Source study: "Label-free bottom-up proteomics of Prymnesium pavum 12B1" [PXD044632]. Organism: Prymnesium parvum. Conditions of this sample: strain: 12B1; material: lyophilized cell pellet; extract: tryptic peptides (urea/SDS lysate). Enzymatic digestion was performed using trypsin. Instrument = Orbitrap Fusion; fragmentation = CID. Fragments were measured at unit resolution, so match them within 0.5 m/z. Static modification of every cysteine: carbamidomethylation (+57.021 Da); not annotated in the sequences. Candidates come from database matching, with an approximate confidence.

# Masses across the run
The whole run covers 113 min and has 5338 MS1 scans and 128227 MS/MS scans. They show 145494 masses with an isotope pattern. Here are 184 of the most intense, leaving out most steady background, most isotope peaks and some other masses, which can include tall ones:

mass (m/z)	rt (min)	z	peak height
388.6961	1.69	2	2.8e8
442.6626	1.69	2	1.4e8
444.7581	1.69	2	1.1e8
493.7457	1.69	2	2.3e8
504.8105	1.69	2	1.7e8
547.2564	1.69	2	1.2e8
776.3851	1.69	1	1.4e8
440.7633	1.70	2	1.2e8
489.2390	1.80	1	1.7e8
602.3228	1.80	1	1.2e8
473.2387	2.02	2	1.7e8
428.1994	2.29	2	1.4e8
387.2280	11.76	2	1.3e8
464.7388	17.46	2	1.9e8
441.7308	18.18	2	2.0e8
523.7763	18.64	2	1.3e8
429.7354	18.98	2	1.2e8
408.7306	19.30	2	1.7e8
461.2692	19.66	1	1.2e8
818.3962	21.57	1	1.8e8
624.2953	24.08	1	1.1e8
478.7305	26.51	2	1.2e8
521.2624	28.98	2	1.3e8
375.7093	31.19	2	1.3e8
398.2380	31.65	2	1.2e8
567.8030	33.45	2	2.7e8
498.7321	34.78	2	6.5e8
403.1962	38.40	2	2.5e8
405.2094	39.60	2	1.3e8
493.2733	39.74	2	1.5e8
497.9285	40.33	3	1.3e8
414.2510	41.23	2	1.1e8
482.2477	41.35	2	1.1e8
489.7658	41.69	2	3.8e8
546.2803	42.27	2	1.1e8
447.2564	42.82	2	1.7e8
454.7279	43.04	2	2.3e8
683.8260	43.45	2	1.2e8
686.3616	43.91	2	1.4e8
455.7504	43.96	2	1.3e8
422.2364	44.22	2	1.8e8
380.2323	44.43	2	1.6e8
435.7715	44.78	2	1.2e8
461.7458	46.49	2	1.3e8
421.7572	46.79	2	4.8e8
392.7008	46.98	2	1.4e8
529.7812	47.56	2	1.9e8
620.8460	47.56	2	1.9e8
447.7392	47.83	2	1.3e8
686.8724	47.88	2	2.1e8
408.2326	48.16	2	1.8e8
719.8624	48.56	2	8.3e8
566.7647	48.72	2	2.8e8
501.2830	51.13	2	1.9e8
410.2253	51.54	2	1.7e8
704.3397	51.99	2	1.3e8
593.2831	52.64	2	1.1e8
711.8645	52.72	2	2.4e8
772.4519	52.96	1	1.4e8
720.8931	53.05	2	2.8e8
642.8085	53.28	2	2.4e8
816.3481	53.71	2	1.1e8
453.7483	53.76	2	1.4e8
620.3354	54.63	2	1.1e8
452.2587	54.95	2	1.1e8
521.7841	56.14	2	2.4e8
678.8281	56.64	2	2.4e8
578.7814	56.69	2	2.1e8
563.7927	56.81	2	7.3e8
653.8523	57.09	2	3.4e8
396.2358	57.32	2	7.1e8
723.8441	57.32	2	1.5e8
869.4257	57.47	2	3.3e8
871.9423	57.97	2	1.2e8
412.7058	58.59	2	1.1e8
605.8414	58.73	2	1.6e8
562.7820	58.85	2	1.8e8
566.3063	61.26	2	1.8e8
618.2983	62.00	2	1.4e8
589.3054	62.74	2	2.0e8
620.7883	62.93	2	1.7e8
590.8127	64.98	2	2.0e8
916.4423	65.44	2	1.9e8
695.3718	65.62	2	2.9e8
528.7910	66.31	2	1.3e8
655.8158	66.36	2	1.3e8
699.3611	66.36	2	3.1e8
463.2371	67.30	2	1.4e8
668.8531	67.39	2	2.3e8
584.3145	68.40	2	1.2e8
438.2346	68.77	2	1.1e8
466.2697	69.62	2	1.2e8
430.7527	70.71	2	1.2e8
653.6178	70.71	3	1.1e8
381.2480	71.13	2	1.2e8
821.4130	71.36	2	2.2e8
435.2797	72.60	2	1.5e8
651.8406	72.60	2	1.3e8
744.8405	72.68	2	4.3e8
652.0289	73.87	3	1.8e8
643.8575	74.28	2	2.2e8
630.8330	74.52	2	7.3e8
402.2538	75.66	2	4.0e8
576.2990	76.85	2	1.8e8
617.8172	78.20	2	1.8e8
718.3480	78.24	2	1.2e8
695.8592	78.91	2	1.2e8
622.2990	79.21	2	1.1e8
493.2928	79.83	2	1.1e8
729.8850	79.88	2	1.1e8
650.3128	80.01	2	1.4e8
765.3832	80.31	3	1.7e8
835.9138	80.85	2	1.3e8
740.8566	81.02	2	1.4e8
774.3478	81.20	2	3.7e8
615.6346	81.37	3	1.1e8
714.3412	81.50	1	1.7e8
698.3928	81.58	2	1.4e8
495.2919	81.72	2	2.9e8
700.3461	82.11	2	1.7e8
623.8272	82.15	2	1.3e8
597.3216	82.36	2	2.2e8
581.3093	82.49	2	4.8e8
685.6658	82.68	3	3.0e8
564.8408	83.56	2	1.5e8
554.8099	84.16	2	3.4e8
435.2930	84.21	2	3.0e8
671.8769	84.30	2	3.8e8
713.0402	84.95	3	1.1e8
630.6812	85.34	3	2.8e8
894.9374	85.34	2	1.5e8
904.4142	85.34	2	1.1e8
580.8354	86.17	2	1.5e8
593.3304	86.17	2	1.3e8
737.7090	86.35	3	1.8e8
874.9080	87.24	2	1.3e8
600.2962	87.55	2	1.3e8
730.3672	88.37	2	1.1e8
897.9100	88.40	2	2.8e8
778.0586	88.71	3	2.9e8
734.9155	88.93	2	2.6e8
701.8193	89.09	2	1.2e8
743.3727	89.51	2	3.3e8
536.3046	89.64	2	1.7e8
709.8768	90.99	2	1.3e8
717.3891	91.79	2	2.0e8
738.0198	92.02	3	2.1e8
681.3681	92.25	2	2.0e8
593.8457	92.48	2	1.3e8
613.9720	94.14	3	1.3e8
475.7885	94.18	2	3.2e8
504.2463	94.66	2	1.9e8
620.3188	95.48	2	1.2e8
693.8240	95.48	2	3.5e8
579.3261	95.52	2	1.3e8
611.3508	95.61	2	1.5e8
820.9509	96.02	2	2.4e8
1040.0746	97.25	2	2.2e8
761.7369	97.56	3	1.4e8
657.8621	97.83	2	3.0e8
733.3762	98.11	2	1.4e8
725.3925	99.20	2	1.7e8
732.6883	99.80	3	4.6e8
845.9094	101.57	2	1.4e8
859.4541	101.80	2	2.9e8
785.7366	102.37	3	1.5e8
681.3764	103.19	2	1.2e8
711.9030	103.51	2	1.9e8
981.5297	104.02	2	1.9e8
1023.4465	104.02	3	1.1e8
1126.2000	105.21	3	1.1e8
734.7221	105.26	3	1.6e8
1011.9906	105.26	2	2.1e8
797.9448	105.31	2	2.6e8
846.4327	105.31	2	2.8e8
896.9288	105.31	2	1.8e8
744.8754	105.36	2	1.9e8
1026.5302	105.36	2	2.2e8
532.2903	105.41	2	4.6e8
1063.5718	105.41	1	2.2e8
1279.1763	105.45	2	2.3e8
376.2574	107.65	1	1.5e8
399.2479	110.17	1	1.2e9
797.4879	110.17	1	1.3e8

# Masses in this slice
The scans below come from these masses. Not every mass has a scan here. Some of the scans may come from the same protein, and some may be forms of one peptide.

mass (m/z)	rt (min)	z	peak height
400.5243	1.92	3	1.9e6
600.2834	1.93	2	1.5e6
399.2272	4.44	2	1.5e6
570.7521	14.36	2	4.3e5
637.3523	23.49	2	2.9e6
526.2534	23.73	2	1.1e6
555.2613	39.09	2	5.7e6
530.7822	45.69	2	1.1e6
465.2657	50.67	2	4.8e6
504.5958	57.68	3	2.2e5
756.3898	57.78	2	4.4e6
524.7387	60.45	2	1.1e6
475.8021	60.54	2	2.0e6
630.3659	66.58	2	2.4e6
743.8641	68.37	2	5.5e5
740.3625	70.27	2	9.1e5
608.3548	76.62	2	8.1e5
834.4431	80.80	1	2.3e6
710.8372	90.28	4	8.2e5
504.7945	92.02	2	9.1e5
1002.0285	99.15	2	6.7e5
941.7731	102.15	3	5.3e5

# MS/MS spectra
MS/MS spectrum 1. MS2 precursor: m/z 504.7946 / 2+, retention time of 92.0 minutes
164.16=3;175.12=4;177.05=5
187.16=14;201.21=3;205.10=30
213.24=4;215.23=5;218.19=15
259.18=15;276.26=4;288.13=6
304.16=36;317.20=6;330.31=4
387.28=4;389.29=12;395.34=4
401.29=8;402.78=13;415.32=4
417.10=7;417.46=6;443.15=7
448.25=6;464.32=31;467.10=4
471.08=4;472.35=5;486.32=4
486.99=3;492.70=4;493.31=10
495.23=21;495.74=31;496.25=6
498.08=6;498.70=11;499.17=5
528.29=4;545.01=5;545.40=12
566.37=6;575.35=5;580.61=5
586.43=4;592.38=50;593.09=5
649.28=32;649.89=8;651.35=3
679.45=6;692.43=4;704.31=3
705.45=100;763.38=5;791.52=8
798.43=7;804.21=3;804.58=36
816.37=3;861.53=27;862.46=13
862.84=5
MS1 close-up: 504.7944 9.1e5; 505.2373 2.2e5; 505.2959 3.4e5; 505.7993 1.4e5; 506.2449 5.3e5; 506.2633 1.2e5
Annotated peaks: 177.05 is a2, 187.16 is b2-H2O, 201.21 is y2-NH3, 205.10 is b2, 218.19 is y2, 276.26 is a3, 304.16 is b3, 317.20 is y3, 389.29 is a4, 402.78 is y7++, 464.32 is y4, 495.74 is p-H2O++, 528.29 is b5-NH3, 545.40 is b5, 575.35 is y5-NH3, 592.38 is y5, 692.43 is b6, 705.45 is y6, 791.52 is b7, 804.58 is y7, 861.53 is y8
Peptide: FGVLQFVAK [0.99]

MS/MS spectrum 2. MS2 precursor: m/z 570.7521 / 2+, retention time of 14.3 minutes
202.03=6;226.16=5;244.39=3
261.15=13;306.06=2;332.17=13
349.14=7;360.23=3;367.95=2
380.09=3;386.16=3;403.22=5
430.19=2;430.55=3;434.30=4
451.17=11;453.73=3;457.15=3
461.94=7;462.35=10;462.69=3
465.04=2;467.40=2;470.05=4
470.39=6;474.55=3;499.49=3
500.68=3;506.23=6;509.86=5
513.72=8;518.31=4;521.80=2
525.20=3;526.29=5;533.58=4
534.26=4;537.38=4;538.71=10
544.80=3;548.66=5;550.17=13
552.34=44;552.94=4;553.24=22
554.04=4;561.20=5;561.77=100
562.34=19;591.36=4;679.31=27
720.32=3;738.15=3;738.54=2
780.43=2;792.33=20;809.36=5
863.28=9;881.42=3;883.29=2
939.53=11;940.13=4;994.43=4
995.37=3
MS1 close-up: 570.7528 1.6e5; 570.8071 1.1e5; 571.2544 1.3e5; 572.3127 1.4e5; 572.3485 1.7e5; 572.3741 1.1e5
Annotated peaks: 202.03 is b2, 261.15 is y2, 332.17 is y3, 349.14 is b3, 386.16 is y4-NH3, 403.22 is y4, 462.35 is b4, 513.72 is y9++, 550.17 is y5, 561.77 is p-H2O++, 591.36 is b5, 679.31 is y6, 720.32 is b6-H2O, 792.33 is y7, 809.36 is b7, 863.28 is b8-NH3, 939.53 is y8, 994.43 is b9, 995.37 is b9 13C
Peptide: NSM[Oxidation]IEM[Oxidation]AANK [0.99]

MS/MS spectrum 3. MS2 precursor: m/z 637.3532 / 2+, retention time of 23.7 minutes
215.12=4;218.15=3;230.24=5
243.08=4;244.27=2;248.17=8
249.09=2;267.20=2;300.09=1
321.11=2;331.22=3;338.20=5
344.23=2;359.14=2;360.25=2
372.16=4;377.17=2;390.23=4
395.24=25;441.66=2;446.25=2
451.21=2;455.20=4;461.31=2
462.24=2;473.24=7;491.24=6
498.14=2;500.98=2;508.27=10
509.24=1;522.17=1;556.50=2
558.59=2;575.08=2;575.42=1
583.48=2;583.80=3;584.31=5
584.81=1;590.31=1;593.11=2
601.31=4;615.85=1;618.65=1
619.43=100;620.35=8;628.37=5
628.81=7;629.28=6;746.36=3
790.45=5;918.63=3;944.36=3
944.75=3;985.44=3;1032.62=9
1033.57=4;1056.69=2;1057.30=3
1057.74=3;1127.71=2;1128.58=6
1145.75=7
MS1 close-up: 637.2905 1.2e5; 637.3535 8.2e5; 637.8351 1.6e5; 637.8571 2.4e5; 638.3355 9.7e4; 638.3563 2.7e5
Annotated peaks: 218.15 is y2, 338.20 is b3-H2O, 790.45 is y8, 918.63 is y9, 985.44 is b9, 1032.62 is y10, 1033.57 is y10 13C, 1056.69 is b10, 1128.58 is y11-NH3, 1145.75 is y11
Peptide: KINQSLETAAAK [0.99]

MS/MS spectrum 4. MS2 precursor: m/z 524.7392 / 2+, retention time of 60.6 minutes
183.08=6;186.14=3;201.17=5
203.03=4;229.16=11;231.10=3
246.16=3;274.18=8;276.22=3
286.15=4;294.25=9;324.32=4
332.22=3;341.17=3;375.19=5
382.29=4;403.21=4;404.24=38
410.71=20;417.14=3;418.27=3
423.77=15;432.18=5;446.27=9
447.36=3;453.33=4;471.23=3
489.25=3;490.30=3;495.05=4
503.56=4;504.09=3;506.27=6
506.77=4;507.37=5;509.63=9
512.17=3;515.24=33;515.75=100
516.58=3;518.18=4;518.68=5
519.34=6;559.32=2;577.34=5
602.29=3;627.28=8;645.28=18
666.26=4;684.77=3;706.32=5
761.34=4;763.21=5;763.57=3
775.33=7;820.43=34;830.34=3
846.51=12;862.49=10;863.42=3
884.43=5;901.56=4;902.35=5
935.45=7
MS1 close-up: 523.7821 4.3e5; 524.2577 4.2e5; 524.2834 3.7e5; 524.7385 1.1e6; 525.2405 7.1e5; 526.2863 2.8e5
Annotated peaks: 201.17 is a2, 229.16 is b2, 286.15 is b3, 404.24 is y3, 410.71 is y7++, 515.75 is p-H2O++, 519.34 is y4, 627.28 is b6-H2O, 645.28 is b6, 666.26 is y5, 820.43 is y7, 884.43 is b8-H2O, 902.35 is b8, 935.45 is y8
Peptide: LDGPFDPCK [0.99]

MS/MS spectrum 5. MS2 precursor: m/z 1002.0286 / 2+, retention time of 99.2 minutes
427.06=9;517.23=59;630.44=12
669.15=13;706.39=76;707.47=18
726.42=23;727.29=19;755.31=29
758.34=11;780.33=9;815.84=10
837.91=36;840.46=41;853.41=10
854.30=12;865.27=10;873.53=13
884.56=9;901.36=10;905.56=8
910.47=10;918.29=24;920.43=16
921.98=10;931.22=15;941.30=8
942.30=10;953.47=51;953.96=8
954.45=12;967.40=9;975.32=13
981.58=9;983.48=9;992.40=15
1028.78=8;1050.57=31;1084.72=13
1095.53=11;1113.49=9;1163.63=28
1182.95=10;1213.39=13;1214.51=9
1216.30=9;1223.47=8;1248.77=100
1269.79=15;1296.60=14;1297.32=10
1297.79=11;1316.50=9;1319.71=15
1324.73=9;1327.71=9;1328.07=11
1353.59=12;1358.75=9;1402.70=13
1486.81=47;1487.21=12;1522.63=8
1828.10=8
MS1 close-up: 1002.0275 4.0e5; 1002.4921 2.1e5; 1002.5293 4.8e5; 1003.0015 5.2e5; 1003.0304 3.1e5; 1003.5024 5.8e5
Annotated peaks: 517.23 is y5, 630.44 is y6, 726.42 is y7-NH3, 755.31 is b7, 837.91 is y16++, 840.46 is y8, 873.53 is y17++, 953.47 is y9, 1050.57 is y10, 1163.63 is b11, 1248.77 is y12, 1319.71 is y13, 1486.81 is b14
Peptide: WAAPEEAPTPLPLIPASSR [0.99]

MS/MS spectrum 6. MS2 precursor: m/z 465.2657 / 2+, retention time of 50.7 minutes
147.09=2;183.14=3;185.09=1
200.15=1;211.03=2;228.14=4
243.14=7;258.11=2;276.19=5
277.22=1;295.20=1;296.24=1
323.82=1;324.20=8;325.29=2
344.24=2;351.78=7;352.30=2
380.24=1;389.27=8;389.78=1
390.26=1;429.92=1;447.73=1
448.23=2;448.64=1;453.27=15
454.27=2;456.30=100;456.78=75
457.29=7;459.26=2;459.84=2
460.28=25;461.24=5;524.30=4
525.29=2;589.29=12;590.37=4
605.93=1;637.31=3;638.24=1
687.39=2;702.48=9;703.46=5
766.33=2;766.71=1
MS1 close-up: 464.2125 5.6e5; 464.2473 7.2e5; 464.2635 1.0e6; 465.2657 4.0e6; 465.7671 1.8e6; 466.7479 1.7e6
Annotated peaks: 147.09 is y1, 228.14 is b2, 276.19 is y2, 324.20 is b3-NH3, 351.78 is y6++, 389.27 is y3, 453.27 is b4-NH3, 454.27 is b4-NH3 13C, 456.30 is p-H2O++, 460.28 is y4, 461.24 is y4 13C, 524.30 is b5-NH3, 525.29 is b5-NH3 13C, 589.29 is y5, 590.37 is y5 13C, 637.31 is b6-NH3, 638.24 is b6-NH3 13C, 702.48 is y6, 703.46 is y6 13C
Peptide: QVLEALEK [0.99]

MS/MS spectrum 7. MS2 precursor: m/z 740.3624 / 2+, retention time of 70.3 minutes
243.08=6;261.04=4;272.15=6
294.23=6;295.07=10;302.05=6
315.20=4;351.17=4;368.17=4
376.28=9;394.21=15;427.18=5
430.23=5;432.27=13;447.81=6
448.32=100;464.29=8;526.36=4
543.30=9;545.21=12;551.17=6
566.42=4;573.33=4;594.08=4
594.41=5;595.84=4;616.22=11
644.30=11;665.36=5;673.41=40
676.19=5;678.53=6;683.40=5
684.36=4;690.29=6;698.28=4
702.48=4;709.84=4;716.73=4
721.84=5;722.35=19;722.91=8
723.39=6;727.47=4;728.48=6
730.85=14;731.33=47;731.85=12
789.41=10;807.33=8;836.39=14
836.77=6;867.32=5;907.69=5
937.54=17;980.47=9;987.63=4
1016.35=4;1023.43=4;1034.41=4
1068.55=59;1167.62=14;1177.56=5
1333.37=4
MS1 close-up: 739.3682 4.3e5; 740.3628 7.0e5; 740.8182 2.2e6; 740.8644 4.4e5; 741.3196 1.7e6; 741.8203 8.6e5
Annotated peaks: 295.07 is b3-H2O, 394.21 is b4-H2O, 432.27 is y3, 526.36 is b5-NH3, 543.30 is b5, 545.21 is y4, 644.30 is b6, 673.41 is y6, 683.40 is y12++, 731.33 is p-H2O++, 789.41 is b7-H2O, 807.33 is b7, 836.39 is y7, 937.54 is y8, 1068.55 is y9, 1167.62 is y10, 1177.56 is b11
Peptide: NPTVMTYGALEQR [0.99]

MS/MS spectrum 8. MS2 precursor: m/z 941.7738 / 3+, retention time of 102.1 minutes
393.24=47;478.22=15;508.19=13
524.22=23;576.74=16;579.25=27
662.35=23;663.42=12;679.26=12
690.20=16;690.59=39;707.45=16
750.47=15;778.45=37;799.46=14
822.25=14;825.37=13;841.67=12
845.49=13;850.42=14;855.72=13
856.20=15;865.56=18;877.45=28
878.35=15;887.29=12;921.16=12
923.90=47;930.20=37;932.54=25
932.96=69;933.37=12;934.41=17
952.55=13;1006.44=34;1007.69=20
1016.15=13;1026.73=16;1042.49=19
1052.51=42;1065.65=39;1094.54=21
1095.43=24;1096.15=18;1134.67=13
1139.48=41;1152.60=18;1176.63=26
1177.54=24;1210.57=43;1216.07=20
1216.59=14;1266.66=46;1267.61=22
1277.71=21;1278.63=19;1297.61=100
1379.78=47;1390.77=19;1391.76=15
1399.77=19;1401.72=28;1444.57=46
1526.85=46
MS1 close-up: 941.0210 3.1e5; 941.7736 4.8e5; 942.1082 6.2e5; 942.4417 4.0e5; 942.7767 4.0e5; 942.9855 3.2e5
Annotated peaks: 393.24 is y3, 508.19 is y4, 579.25 is y5, 662.35 is b6-NH3, 663.42 is b6-NH3 13C, 679.26 is b6, 690.59 is b13++, 707.45 is y6, 750.47 is a7, 778.45 is b7, 865.56 is b8, 877.45 is b17-H2O++, 952.55 is b9, 1052.51 is y9, 1065.65 is b10, 1134.67 is b11-H2O, 1139.48 is y10, 1152.60 is b11, 1210.57 is y11, 1216.07 is b23++, 1266.66 is b12, 1267.61 is b12 13C, 1297.61 is y12, 1379.78 is b13, 1444.57 is y13, 1526.85 is b14
Peptide: [Gln->pyro-Glu]-QSRPLNVSSISNLFSASDDDKADSMR [0.99]

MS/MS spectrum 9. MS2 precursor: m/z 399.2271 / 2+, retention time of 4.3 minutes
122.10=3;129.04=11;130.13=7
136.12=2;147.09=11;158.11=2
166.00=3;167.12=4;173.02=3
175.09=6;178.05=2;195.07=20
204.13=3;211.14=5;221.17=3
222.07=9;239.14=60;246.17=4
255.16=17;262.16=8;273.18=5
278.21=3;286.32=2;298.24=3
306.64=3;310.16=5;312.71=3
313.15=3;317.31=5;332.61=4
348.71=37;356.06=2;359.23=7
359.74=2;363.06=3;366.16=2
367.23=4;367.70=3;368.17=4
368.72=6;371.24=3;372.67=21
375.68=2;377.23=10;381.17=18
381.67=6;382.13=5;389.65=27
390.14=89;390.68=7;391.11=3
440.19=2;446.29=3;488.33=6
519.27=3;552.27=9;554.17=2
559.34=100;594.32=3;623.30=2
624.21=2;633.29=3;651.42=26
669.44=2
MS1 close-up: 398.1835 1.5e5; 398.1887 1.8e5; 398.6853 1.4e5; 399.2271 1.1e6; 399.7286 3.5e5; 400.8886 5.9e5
Annotated peaks: 129.04 is y1-H2O, 147.09 is y1, 211.14 is a2, 221.17 is b2-H2O, 222.07 is b2-NH3, 239.14 is b2, 246.17 is y2, 310.16 is b3, 348.71 is y6++, 359.23 is y3, 390.14 is p-H2O++, 488.33 is y4, 552.27 is b5, 559.34 is y5, 633.29 is b6-H2O, 651.42 is b6
Peptide: THAELVK [0.99]

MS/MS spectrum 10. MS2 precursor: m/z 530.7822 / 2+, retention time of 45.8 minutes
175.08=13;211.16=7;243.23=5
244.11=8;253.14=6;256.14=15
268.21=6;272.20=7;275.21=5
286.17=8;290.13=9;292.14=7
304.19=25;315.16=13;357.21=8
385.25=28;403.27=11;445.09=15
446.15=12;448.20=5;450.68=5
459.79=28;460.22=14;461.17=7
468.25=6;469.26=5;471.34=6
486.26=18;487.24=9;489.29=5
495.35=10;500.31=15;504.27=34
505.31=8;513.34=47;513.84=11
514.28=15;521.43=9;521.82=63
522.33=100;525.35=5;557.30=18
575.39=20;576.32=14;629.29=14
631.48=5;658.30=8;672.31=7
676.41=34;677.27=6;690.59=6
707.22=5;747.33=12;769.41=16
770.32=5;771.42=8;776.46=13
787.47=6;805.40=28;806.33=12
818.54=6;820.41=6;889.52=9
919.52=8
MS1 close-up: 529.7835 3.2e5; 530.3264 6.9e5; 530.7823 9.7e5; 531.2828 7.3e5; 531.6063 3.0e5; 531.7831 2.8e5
Annotated peaks: 175.08 is y1, 256.14 is b3, 272.20 is y2-H2O, 290.13 is y2, 357.21 is a4, 385.25 is b4, 403.27 is y3, 459.79 is y8++, 468.25 is b5-H2O, 486.26 is b5, 495.35 is y9++, 504.27 is y4, 505.31 is y4 13C, 521.82 is p-H2O++, 557.30 is b6, 575.39 is y5, 658.30 is b7, 676.41 is y6, 677.27 is y6 13C, 771.42 is b8, 787.47 is y7-H2O, 805.40 is y7, 806.33 is y7 13C
Peptide: AALETATLDR [0.99]

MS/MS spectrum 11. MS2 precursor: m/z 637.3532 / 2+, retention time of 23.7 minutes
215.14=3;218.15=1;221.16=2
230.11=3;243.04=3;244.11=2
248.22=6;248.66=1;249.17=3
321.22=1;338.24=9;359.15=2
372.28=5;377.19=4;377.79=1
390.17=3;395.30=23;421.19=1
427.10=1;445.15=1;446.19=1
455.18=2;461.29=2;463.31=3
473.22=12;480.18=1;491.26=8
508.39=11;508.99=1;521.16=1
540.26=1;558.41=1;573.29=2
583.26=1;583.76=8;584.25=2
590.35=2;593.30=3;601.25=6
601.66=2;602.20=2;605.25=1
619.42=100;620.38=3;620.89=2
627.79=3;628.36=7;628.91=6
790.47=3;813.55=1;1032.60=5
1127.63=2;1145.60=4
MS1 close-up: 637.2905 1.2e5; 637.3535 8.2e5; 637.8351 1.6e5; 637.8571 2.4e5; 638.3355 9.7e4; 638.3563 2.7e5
The same precursor as scan 3 and at about the same time. Recurring here: scan 3's y8, y10 and y11.
Annotated peaks: 338.24 is b3-H2O, 590.35 is y6, 628.36 is p-H2O++, 790.47 is y8, 1032.60 is y10, 1145.60 is y11
Peptide: KINQSLETAAAK [0.99]

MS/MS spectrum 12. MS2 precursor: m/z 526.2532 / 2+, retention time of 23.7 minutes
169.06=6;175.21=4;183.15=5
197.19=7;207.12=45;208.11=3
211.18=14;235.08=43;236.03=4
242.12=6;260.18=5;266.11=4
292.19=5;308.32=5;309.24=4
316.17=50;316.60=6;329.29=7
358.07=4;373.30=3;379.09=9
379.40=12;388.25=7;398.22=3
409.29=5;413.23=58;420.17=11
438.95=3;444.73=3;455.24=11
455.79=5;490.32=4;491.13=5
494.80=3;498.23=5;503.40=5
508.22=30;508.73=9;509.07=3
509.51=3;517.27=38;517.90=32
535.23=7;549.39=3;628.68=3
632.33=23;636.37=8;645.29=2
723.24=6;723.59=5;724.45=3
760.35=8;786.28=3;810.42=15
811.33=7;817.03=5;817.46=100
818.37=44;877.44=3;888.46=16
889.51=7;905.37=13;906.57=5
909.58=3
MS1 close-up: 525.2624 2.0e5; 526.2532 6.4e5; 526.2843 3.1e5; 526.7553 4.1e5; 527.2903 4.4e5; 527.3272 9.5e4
Annotated peaks: 207.12 is a2, 235.08 is b2, 260.18 is y2, 292.19 is b3, 388.25 is y3, 420.17 is b4, 444.73 is y8++, 535.23 is b5, 632.33 is y5, 760.35 is y6, 817.46 is y7, 818.37 is y7 13C, 877.44 is a8, 888.46 is y8, 889.51 is y8 13C, 905.37 is b8
Peptide: YAGQDEQIK [0.99]

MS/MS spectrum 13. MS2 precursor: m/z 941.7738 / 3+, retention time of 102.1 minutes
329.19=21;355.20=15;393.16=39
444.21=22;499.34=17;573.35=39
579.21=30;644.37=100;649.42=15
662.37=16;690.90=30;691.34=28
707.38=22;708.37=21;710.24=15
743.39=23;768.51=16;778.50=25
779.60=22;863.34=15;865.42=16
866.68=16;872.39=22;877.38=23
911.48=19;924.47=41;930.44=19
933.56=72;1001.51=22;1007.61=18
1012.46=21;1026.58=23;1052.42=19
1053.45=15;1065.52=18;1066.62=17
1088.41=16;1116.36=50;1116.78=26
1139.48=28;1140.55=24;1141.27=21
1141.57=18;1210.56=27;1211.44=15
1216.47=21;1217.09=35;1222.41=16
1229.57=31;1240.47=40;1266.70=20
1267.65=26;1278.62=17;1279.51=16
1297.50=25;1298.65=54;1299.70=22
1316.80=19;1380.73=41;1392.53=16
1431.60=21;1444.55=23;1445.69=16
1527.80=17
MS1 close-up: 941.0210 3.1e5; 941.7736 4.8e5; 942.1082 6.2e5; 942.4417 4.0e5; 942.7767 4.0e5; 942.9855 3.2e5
Same precursor as scan 8 and at about the same time. The peaks in common include scan 8's y3, y5, y6, y9, y10, y11, y12 and y13.
Annotated peaks: 355.20 is b3, 393.16 is y3, 579.21 is y5, 649.42 is y12++, 707.38 is y6, 778.50 is b7, 865.42 is b8, 877.38 is b17-H2O++, 924.47 is a9, 1001.51 is b19++, 1052.42 is y9, 1053.45 is y9 13C, 1065.52 is b10, 1139.48 is y10, 1140.55 is y10 13C, 1210.56 is y11, 1211.44 is y11 13C, 1266.70 is b12, 1297.50 is y12, 1444.55 is y13, 1445.69 is y13 13C
Peptide: [Gln->pyro-Glu]-QSRPLNVSSISNLFSASDDDKADSMR [0.99]

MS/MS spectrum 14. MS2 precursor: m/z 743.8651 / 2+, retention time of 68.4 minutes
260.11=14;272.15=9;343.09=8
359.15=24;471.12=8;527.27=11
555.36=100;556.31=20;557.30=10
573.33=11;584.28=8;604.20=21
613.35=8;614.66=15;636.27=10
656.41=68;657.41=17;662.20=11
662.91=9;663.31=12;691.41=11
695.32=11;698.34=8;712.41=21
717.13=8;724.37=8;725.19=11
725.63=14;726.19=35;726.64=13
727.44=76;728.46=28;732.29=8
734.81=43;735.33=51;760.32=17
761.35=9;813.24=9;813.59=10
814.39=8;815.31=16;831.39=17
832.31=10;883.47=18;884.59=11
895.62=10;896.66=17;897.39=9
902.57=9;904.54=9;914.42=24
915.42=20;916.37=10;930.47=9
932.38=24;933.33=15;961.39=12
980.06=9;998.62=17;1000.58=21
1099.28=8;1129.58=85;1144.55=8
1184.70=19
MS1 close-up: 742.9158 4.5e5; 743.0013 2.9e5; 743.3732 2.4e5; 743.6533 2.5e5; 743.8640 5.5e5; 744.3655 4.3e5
Annotated peaks: 471.12 is b4-H2O, 555.36 is y5, 556.31 is y5 13C, 604.20 is b5, 656.41 is y6, 657.41 is y6 13C, 727.44 is y7, 728.46 is y7 13C, 735.33 is p-H2O++, 760.32 is b7, 761.35 is b7 13C, 831.39 is b8, 832.31 is b8 13C, 883.47 is y9, 884.59 is y9 13C, 914.42 is b9-H2O, 932.38 is b9, 933.33 is b9 13C, 998.62 is y10, 1184.70 is y11
Peptide: NTSWDGVATPSPVR [0.99]

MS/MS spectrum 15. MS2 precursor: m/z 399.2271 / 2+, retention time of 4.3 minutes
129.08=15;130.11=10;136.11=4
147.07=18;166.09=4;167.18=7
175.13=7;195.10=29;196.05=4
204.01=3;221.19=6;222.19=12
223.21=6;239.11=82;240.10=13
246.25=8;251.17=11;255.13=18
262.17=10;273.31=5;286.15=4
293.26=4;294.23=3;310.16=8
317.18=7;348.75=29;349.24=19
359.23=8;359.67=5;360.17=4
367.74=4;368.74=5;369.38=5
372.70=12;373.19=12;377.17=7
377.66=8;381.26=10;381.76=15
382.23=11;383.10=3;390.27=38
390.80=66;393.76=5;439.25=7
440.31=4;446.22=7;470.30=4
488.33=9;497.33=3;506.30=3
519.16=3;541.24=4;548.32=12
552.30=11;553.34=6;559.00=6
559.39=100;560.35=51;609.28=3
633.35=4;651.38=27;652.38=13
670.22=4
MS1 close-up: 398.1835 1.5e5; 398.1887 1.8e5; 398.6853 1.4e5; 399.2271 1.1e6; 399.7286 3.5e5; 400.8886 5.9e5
Same precursor as scan 9 and at about the same time. Recurring here: that scan's b5, b6, y1, y2, y3, y4, y5 and y6++.
Annotated peaks: 129.08 is y1-H2O, 147.07 is y1, 221.19 is b2-H2O, 239.11 is b2, 246.25 is y2, 310.16 is b3, 348.75 is y6++, 359.23 is y3, 390.27 is p-H2O++, 439.25 is b4, 470.30 is y4-H2O, 488.33 is y4, 552.30 is b5, 559.39 is y5, 633.35 is b6-H2O, 651.38 is b6, 652.38 is b6 13C
Peptide: THAELVK [0.99]

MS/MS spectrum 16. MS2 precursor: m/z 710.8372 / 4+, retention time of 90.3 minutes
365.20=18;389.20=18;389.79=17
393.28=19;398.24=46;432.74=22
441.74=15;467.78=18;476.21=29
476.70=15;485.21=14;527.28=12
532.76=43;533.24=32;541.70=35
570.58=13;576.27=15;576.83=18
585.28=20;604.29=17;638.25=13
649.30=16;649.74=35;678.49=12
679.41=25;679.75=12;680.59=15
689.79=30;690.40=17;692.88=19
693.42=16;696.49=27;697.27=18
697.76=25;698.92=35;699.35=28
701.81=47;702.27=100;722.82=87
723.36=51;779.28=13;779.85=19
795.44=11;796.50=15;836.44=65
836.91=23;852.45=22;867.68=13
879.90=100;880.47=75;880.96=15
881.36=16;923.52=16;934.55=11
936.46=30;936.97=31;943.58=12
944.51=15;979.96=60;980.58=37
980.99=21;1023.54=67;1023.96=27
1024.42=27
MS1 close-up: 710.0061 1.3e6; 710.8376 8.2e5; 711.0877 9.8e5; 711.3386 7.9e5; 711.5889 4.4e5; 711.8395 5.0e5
Relative to scan 8, this peptide measures about 17.02 Da heavier. The peaks in common include scan 8's y3. Shifted by that mass, divided by the ion's charge: that scan's b6 to 696.49, b7 to 795.44, b13++ to 698.92.
Annotated peaks: 393.28 is y3, 398.24 is b7++, 441.74 is b8++, 485.21 is b9++, 541.70 is b10++, 585.28 is b11++, 696.49 is b6, 698.92 is b13++, 722.82 is y13++, 779.28 is y14++, 795.44 is b7, 836.44 is y15++, 879.90 is y16++, 936.46 is y17++, 979.96 is y18++, 1023.54 is y19++
Peptide: QSRPLNVSSISNLFSASDDDKADSMR [0.90]

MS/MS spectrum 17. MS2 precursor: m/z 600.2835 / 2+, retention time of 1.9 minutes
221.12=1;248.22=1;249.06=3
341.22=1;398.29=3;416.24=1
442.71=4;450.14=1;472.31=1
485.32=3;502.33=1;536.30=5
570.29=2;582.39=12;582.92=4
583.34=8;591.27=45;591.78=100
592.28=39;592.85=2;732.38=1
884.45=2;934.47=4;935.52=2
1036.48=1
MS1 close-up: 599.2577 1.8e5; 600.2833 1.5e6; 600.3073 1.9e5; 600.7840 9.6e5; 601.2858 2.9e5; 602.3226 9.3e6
Annotated peaks: 249.06 is b2-NH3, 450.14 is b4-H2O, 485.32 is y4-NH3, 502.33 is y4, 536.30 is y9++, 591.27 is p-H2O++, 934.47 is y8, 935.52 is y8 13C
Peptide: QHSDTENQIK [0.90]

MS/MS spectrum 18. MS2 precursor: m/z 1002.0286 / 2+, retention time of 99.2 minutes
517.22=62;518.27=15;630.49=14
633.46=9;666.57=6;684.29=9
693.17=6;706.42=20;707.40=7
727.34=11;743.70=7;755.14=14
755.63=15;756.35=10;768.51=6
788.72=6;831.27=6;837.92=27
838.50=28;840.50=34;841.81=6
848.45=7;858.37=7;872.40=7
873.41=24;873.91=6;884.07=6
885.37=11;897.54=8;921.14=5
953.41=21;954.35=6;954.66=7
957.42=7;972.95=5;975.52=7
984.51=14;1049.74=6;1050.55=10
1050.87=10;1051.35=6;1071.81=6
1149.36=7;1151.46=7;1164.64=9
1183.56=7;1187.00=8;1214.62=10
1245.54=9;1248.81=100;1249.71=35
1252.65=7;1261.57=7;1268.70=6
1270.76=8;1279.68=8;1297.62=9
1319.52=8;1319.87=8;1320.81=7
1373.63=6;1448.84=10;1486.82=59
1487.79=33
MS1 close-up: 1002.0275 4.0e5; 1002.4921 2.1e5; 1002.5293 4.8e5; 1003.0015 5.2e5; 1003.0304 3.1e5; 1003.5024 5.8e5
The same precursor as scan 5 and at about the same time. Shared peaks include scan 5's y5, y6, y8, y10, y12, y13, y16++ and y17++.
Annotated peaks: 517.22 is y5, 518.27 is y5 13C, 630.49 is y6, 684.29 is b6, 727.34 is a7, 755.14 is b7, 837.92 is y16++, 840.50 is y8, 873.41 is y17++, 953.41 is b9, 954.35 is b9 13C, 1050.87 is y10, 1248.81 is y12, 1249.71 is y12 13C, 1319.87 is y13, 1320.81 is y13 13C, 1373.63 is b13, 1448.84 is y14, 1486.82 is b14, 1487.79 is b14 13C
Peptide: WAAPEEAPTPLPLIPASSR [0.99]

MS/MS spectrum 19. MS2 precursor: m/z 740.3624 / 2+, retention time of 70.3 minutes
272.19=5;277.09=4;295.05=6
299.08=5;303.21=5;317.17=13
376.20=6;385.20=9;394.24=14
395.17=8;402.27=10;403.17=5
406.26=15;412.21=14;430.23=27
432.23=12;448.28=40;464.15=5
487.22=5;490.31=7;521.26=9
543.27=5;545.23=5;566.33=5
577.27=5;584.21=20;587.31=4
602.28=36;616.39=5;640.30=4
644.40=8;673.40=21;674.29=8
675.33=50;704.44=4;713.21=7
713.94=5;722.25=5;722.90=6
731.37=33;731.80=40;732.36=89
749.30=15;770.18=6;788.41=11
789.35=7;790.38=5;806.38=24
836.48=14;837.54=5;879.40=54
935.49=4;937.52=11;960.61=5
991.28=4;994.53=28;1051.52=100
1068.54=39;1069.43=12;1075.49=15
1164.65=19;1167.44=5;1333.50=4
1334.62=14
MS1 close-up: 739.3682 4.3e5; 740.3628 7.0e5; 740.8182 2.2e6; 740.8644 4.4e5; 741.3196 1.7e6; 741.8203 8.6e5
Same precursor as scan 7 and at about the same time. Shared peaks include that scan's b5, b6, y3, y4, y6, y7, y8 and y9.
Annotated peaks: 295.05 is b3-H2O, 303.21 is y2, 394.24 is b4-H2O, 412.21 is b4, 432.23 is y3, 543.27 is b5, 545.23 is y4, 584.21 is y10++, 616.39 is y5, 644.40 is b6, 673.40 is y6, 674.29 is y6 13C, 731.80 is p-H2O++, 836.48 is y7, 837.54 is y7 13C, 935.49 is b9, 937.52 is y8, 1051.52 is y9-NH3, 1068.54 is y9, 1069.43 is y9 13C
Peptide: NPTVMTYGALEQR [0.99]

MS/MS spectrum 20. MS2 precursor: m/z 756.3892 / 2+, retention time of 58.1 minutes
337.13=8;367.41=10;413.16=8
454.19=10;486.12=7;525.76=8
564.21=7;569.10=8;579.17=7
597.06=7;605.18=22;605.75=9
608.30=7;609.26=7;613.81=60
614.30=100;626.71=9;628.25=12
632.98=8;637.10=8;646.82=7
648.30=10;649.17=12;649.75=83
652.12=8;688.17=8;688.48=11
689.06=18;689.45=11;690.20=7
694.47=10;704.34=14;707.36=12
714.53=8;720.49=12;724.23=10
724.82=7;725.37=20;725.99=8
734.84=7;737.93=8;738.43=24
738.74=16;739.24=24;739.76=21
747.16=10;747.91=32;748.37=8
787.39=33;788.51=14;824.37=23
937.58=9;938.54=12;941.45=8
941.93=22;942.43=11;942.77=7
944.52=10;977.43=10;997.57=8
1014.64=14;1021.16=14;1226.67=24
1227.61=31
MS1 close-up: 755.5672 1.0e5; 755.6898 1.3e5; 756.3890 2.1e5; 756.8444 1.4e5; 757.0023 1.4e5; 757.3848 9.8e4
Annotated peaks: 608.30 is b6-H2O, 614.30 is y11++, 649.75 is y12++, 688.48 is y6, 707.36 is b7-H2O, 725.37 is b7, 787.39 is y7, 788.51 is y7 13C, 824.37 is b8, 938.54 is b9, 997.57 is y9-NH3, 1014.64 is y9, 1226.67 is y11
Peptide: TLAPDQVVNNGEVR [0.99]

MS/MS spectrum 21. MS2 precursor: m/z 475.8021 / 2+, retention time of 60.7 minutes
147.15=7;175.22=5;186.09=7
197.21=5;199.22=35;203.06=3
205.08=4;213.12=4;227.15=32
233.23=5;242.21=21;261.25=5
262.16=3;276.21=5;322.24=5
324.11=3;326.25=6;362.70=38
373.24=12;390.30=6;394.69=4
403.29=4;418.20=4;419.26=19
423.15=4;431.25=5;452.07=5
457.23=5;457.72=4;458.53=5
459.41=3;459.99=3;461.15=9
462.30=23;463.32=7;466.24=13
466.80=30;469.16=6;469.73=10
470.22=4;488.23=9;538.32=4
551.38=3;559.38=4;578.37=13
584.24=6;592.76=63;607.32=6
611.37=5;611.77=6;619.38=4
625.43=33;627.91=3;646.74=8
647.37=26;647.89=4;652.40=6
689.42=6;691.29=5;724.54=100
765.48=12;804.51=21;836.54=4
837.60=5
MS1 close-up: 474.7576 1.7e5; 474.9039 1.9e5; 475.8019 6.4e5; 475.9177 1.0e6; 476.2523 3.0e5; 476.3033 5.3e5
Annotated peaks: 147.15 is y1, 199.22 is a2, 227.15 is b2, 242.21 is y2-H2O, 326.25 is b3, 362.70 is y6++, 373.24 is y3, 419.26 is y7++, 463.32 is b4, 466.80 is p-H2O++, 488.23 is y4, 578.37 is b5, 607.32 is y5-H2O, 625.43 is y5, 724.54 is y6, 804.51 is b7, 837.60 is y7
Peptide: LLVHDLIK [0.99]

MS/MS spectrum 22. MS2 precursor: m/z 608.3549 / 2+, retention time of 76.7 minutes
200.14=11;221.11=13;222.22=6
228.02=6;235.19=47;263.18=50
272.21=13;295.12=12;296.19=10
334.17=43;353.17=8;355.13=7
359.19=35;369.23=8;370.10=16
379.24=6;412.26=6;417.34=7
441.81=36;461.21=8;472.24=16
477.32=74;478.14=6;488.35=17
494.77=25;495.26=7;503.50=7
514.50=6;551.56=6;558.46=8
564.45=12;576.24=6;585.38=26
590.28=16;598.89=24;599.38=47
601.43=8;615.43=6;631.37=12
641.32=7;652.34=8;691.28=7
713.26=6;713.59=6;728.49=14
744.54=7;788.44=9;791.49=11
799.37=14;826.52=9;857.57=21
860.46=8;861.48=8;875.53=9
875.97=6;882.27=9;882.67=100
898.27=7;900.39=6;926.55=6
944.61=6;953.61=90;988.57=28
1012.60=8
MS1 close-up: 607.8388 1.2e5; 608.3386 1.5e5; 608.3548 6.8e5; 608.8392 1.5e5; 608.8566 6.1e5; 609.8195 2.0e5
Annotated peaks: 235.19 is a2, 263.18 is b2, 272.21 is y2, 334.17 is b3, 359.19 is y3, 441.81 is y8++, 472.24 is y4, 477.32 is y9++, 585.38 is y5, 599.38 is p-H2O++, 631.37 is b6, 744.54 is b7, 857.57 is b8, 882.67 is y8, 926.55 is b9-H2O, 944.61 is b9, 953.61 is y9
Peptide: YVAPTVILSPR [0.99]

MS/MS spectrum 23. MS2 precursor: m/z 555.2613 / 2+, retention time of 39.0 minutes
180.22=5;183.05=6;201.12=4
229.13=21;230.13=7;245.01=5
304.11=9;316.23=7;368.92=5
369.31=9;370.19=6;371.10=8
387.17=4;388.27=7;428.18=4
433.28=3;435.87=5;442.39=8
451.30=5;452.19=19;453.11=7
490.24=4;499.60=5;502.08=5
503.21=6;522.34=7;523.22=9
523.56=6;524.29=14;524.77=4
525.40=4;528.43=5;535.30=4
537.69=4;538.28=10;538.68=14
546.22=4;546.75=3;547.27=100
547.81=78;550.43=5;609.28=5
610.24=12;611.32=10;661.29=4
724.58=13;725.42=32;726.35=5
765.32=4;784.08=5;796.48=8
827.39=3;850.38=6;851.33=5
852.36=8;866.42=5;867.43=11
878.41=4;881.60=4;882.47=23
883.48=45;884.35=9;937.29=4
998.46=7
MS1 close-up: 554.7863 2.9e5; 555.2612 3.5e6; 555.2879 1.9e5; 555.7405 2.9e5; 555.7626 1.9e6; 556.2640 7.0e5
Annotated peaks: 201.12 is a2, 229.13 is b2, 304.11 is y2, 316.23 is b3, 369.31 is b4-H2O, 387.17 is b4, 433.28 is y3-H2O, 451.30 is y3, 522.34 is y4, 609.28 is y5
Peptide: LDSANSAFER [0.90]

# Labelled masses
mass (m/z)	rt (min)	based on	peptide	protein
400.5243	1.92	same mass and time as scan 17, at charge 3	QHSDTENQIK	BRK domain-containing protein (A0AB34IFQ7)
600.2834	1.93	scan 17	QHSDTENQIK	BRK domain-containing protein (A0AB34IFQ7)
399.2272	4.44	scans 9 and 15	THAELVK	BRK domain-containing protein (A0AB34IFQ7)
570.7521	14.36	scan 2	NSM[Oxidation]IEM[Oxidation]AANK	BRK domain-containing protein (A0AB34IFQ7)
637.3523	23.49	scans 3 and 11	KINQSLETAAAK	AMP-dependent synthetase/ligase domain-containing protein (A0AB34IH04)
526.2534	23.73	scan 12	YAGQDEQIK	BRK domain-containing protein (A0AB34IFQ7)
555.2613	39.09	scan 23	LDSANSAFER	BRK domain-containing protein (A0AB34IFQ7)
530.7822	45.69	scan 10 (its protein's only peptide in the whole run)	AALETATLDR	Uncharacterized protein (A0AB34JMW7) (rests on one peptide)
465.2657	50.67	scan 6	QVLEALEK	BRK domain-containing protein (A0AB34IFQ7)
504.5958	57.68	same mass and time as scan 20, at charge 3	TLAPDQVVNNGEVR	BRK domain-containing protein (A0AB34IFQ7)
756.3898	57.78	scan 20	TLAPDQVVNNGEVR	BRK domain-containing protein (A0AB34IFQ7)
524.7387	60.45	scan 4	LDGPFDPCK	BRK domain-containing protein (A0AB34IFQ7)
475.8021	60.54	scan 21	LLVHDLIK	BRK domain-containing protein (A0AB34IFQ7)
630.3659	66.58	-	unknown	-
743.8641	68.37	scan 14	NTSWDGVATPSPVR	AMP-dependent synthetase/ligase domain-containing protein (A0AB34IH04)
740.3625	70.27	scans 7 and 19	NPTVMTYGALEQR	AMP-dependent synthetase/ligase domain-containing protein (A0AB34IH04)
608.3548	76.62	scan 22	YVAPTVILSPR	Aldehyde dehydrogenase (A0AB34IY75)
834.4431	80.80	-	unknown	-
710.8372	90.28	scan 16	QSRPLNVSSISNLFSASDDDKADSMR	BRK domain-containing protein (A0AB34IFQ7)
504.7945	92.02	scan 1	FGVLQFVAK	Aldehyde dehydrogenase (A0AB34IY75)
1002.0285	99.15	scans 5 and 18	WAAPEEAPTPLPLIPASSR	Aldehyde dehydrogenase (A0AB34IY75)
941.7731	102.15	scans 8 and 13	[Gln->pyro-Glu]-QSRPLNVSSISNLFSASDDDKADSMR	BRK domain-containing protein (A0AB34IFQ7)

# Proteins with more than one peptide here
- Scans 1, 5, 18 and 22: 3 peptides of Aldehyde dehydrogenase (AB1Y20_007658, A0AB34IY75). These scans cover residues 78-96, 309-319 and 450-458 of its 510 residues.
- Scans 2, 4, 6, 8, 9, 12, 13, 15, 16, 17, 20, 21 and 23: 10 peptides of BRK domain-containing protein (AB1Y20_013409, A0AB34IFQ7). These scans cover residues 83-96, 133-141, 167-176, 435-441, 469-478, 626-633, 749-756, 899-908, 1226-1234 and 1282-1307 of its 1529 residues.
- Scans 3, 7, 11, 14 and 19: 3 peptides of AMP-dependent synthetase/ligase domain-containing protein (AB1Y20_014023, A0AB34IH04). These scans cover residues 49-61, 115-126 and 916-929 of its 944 residues.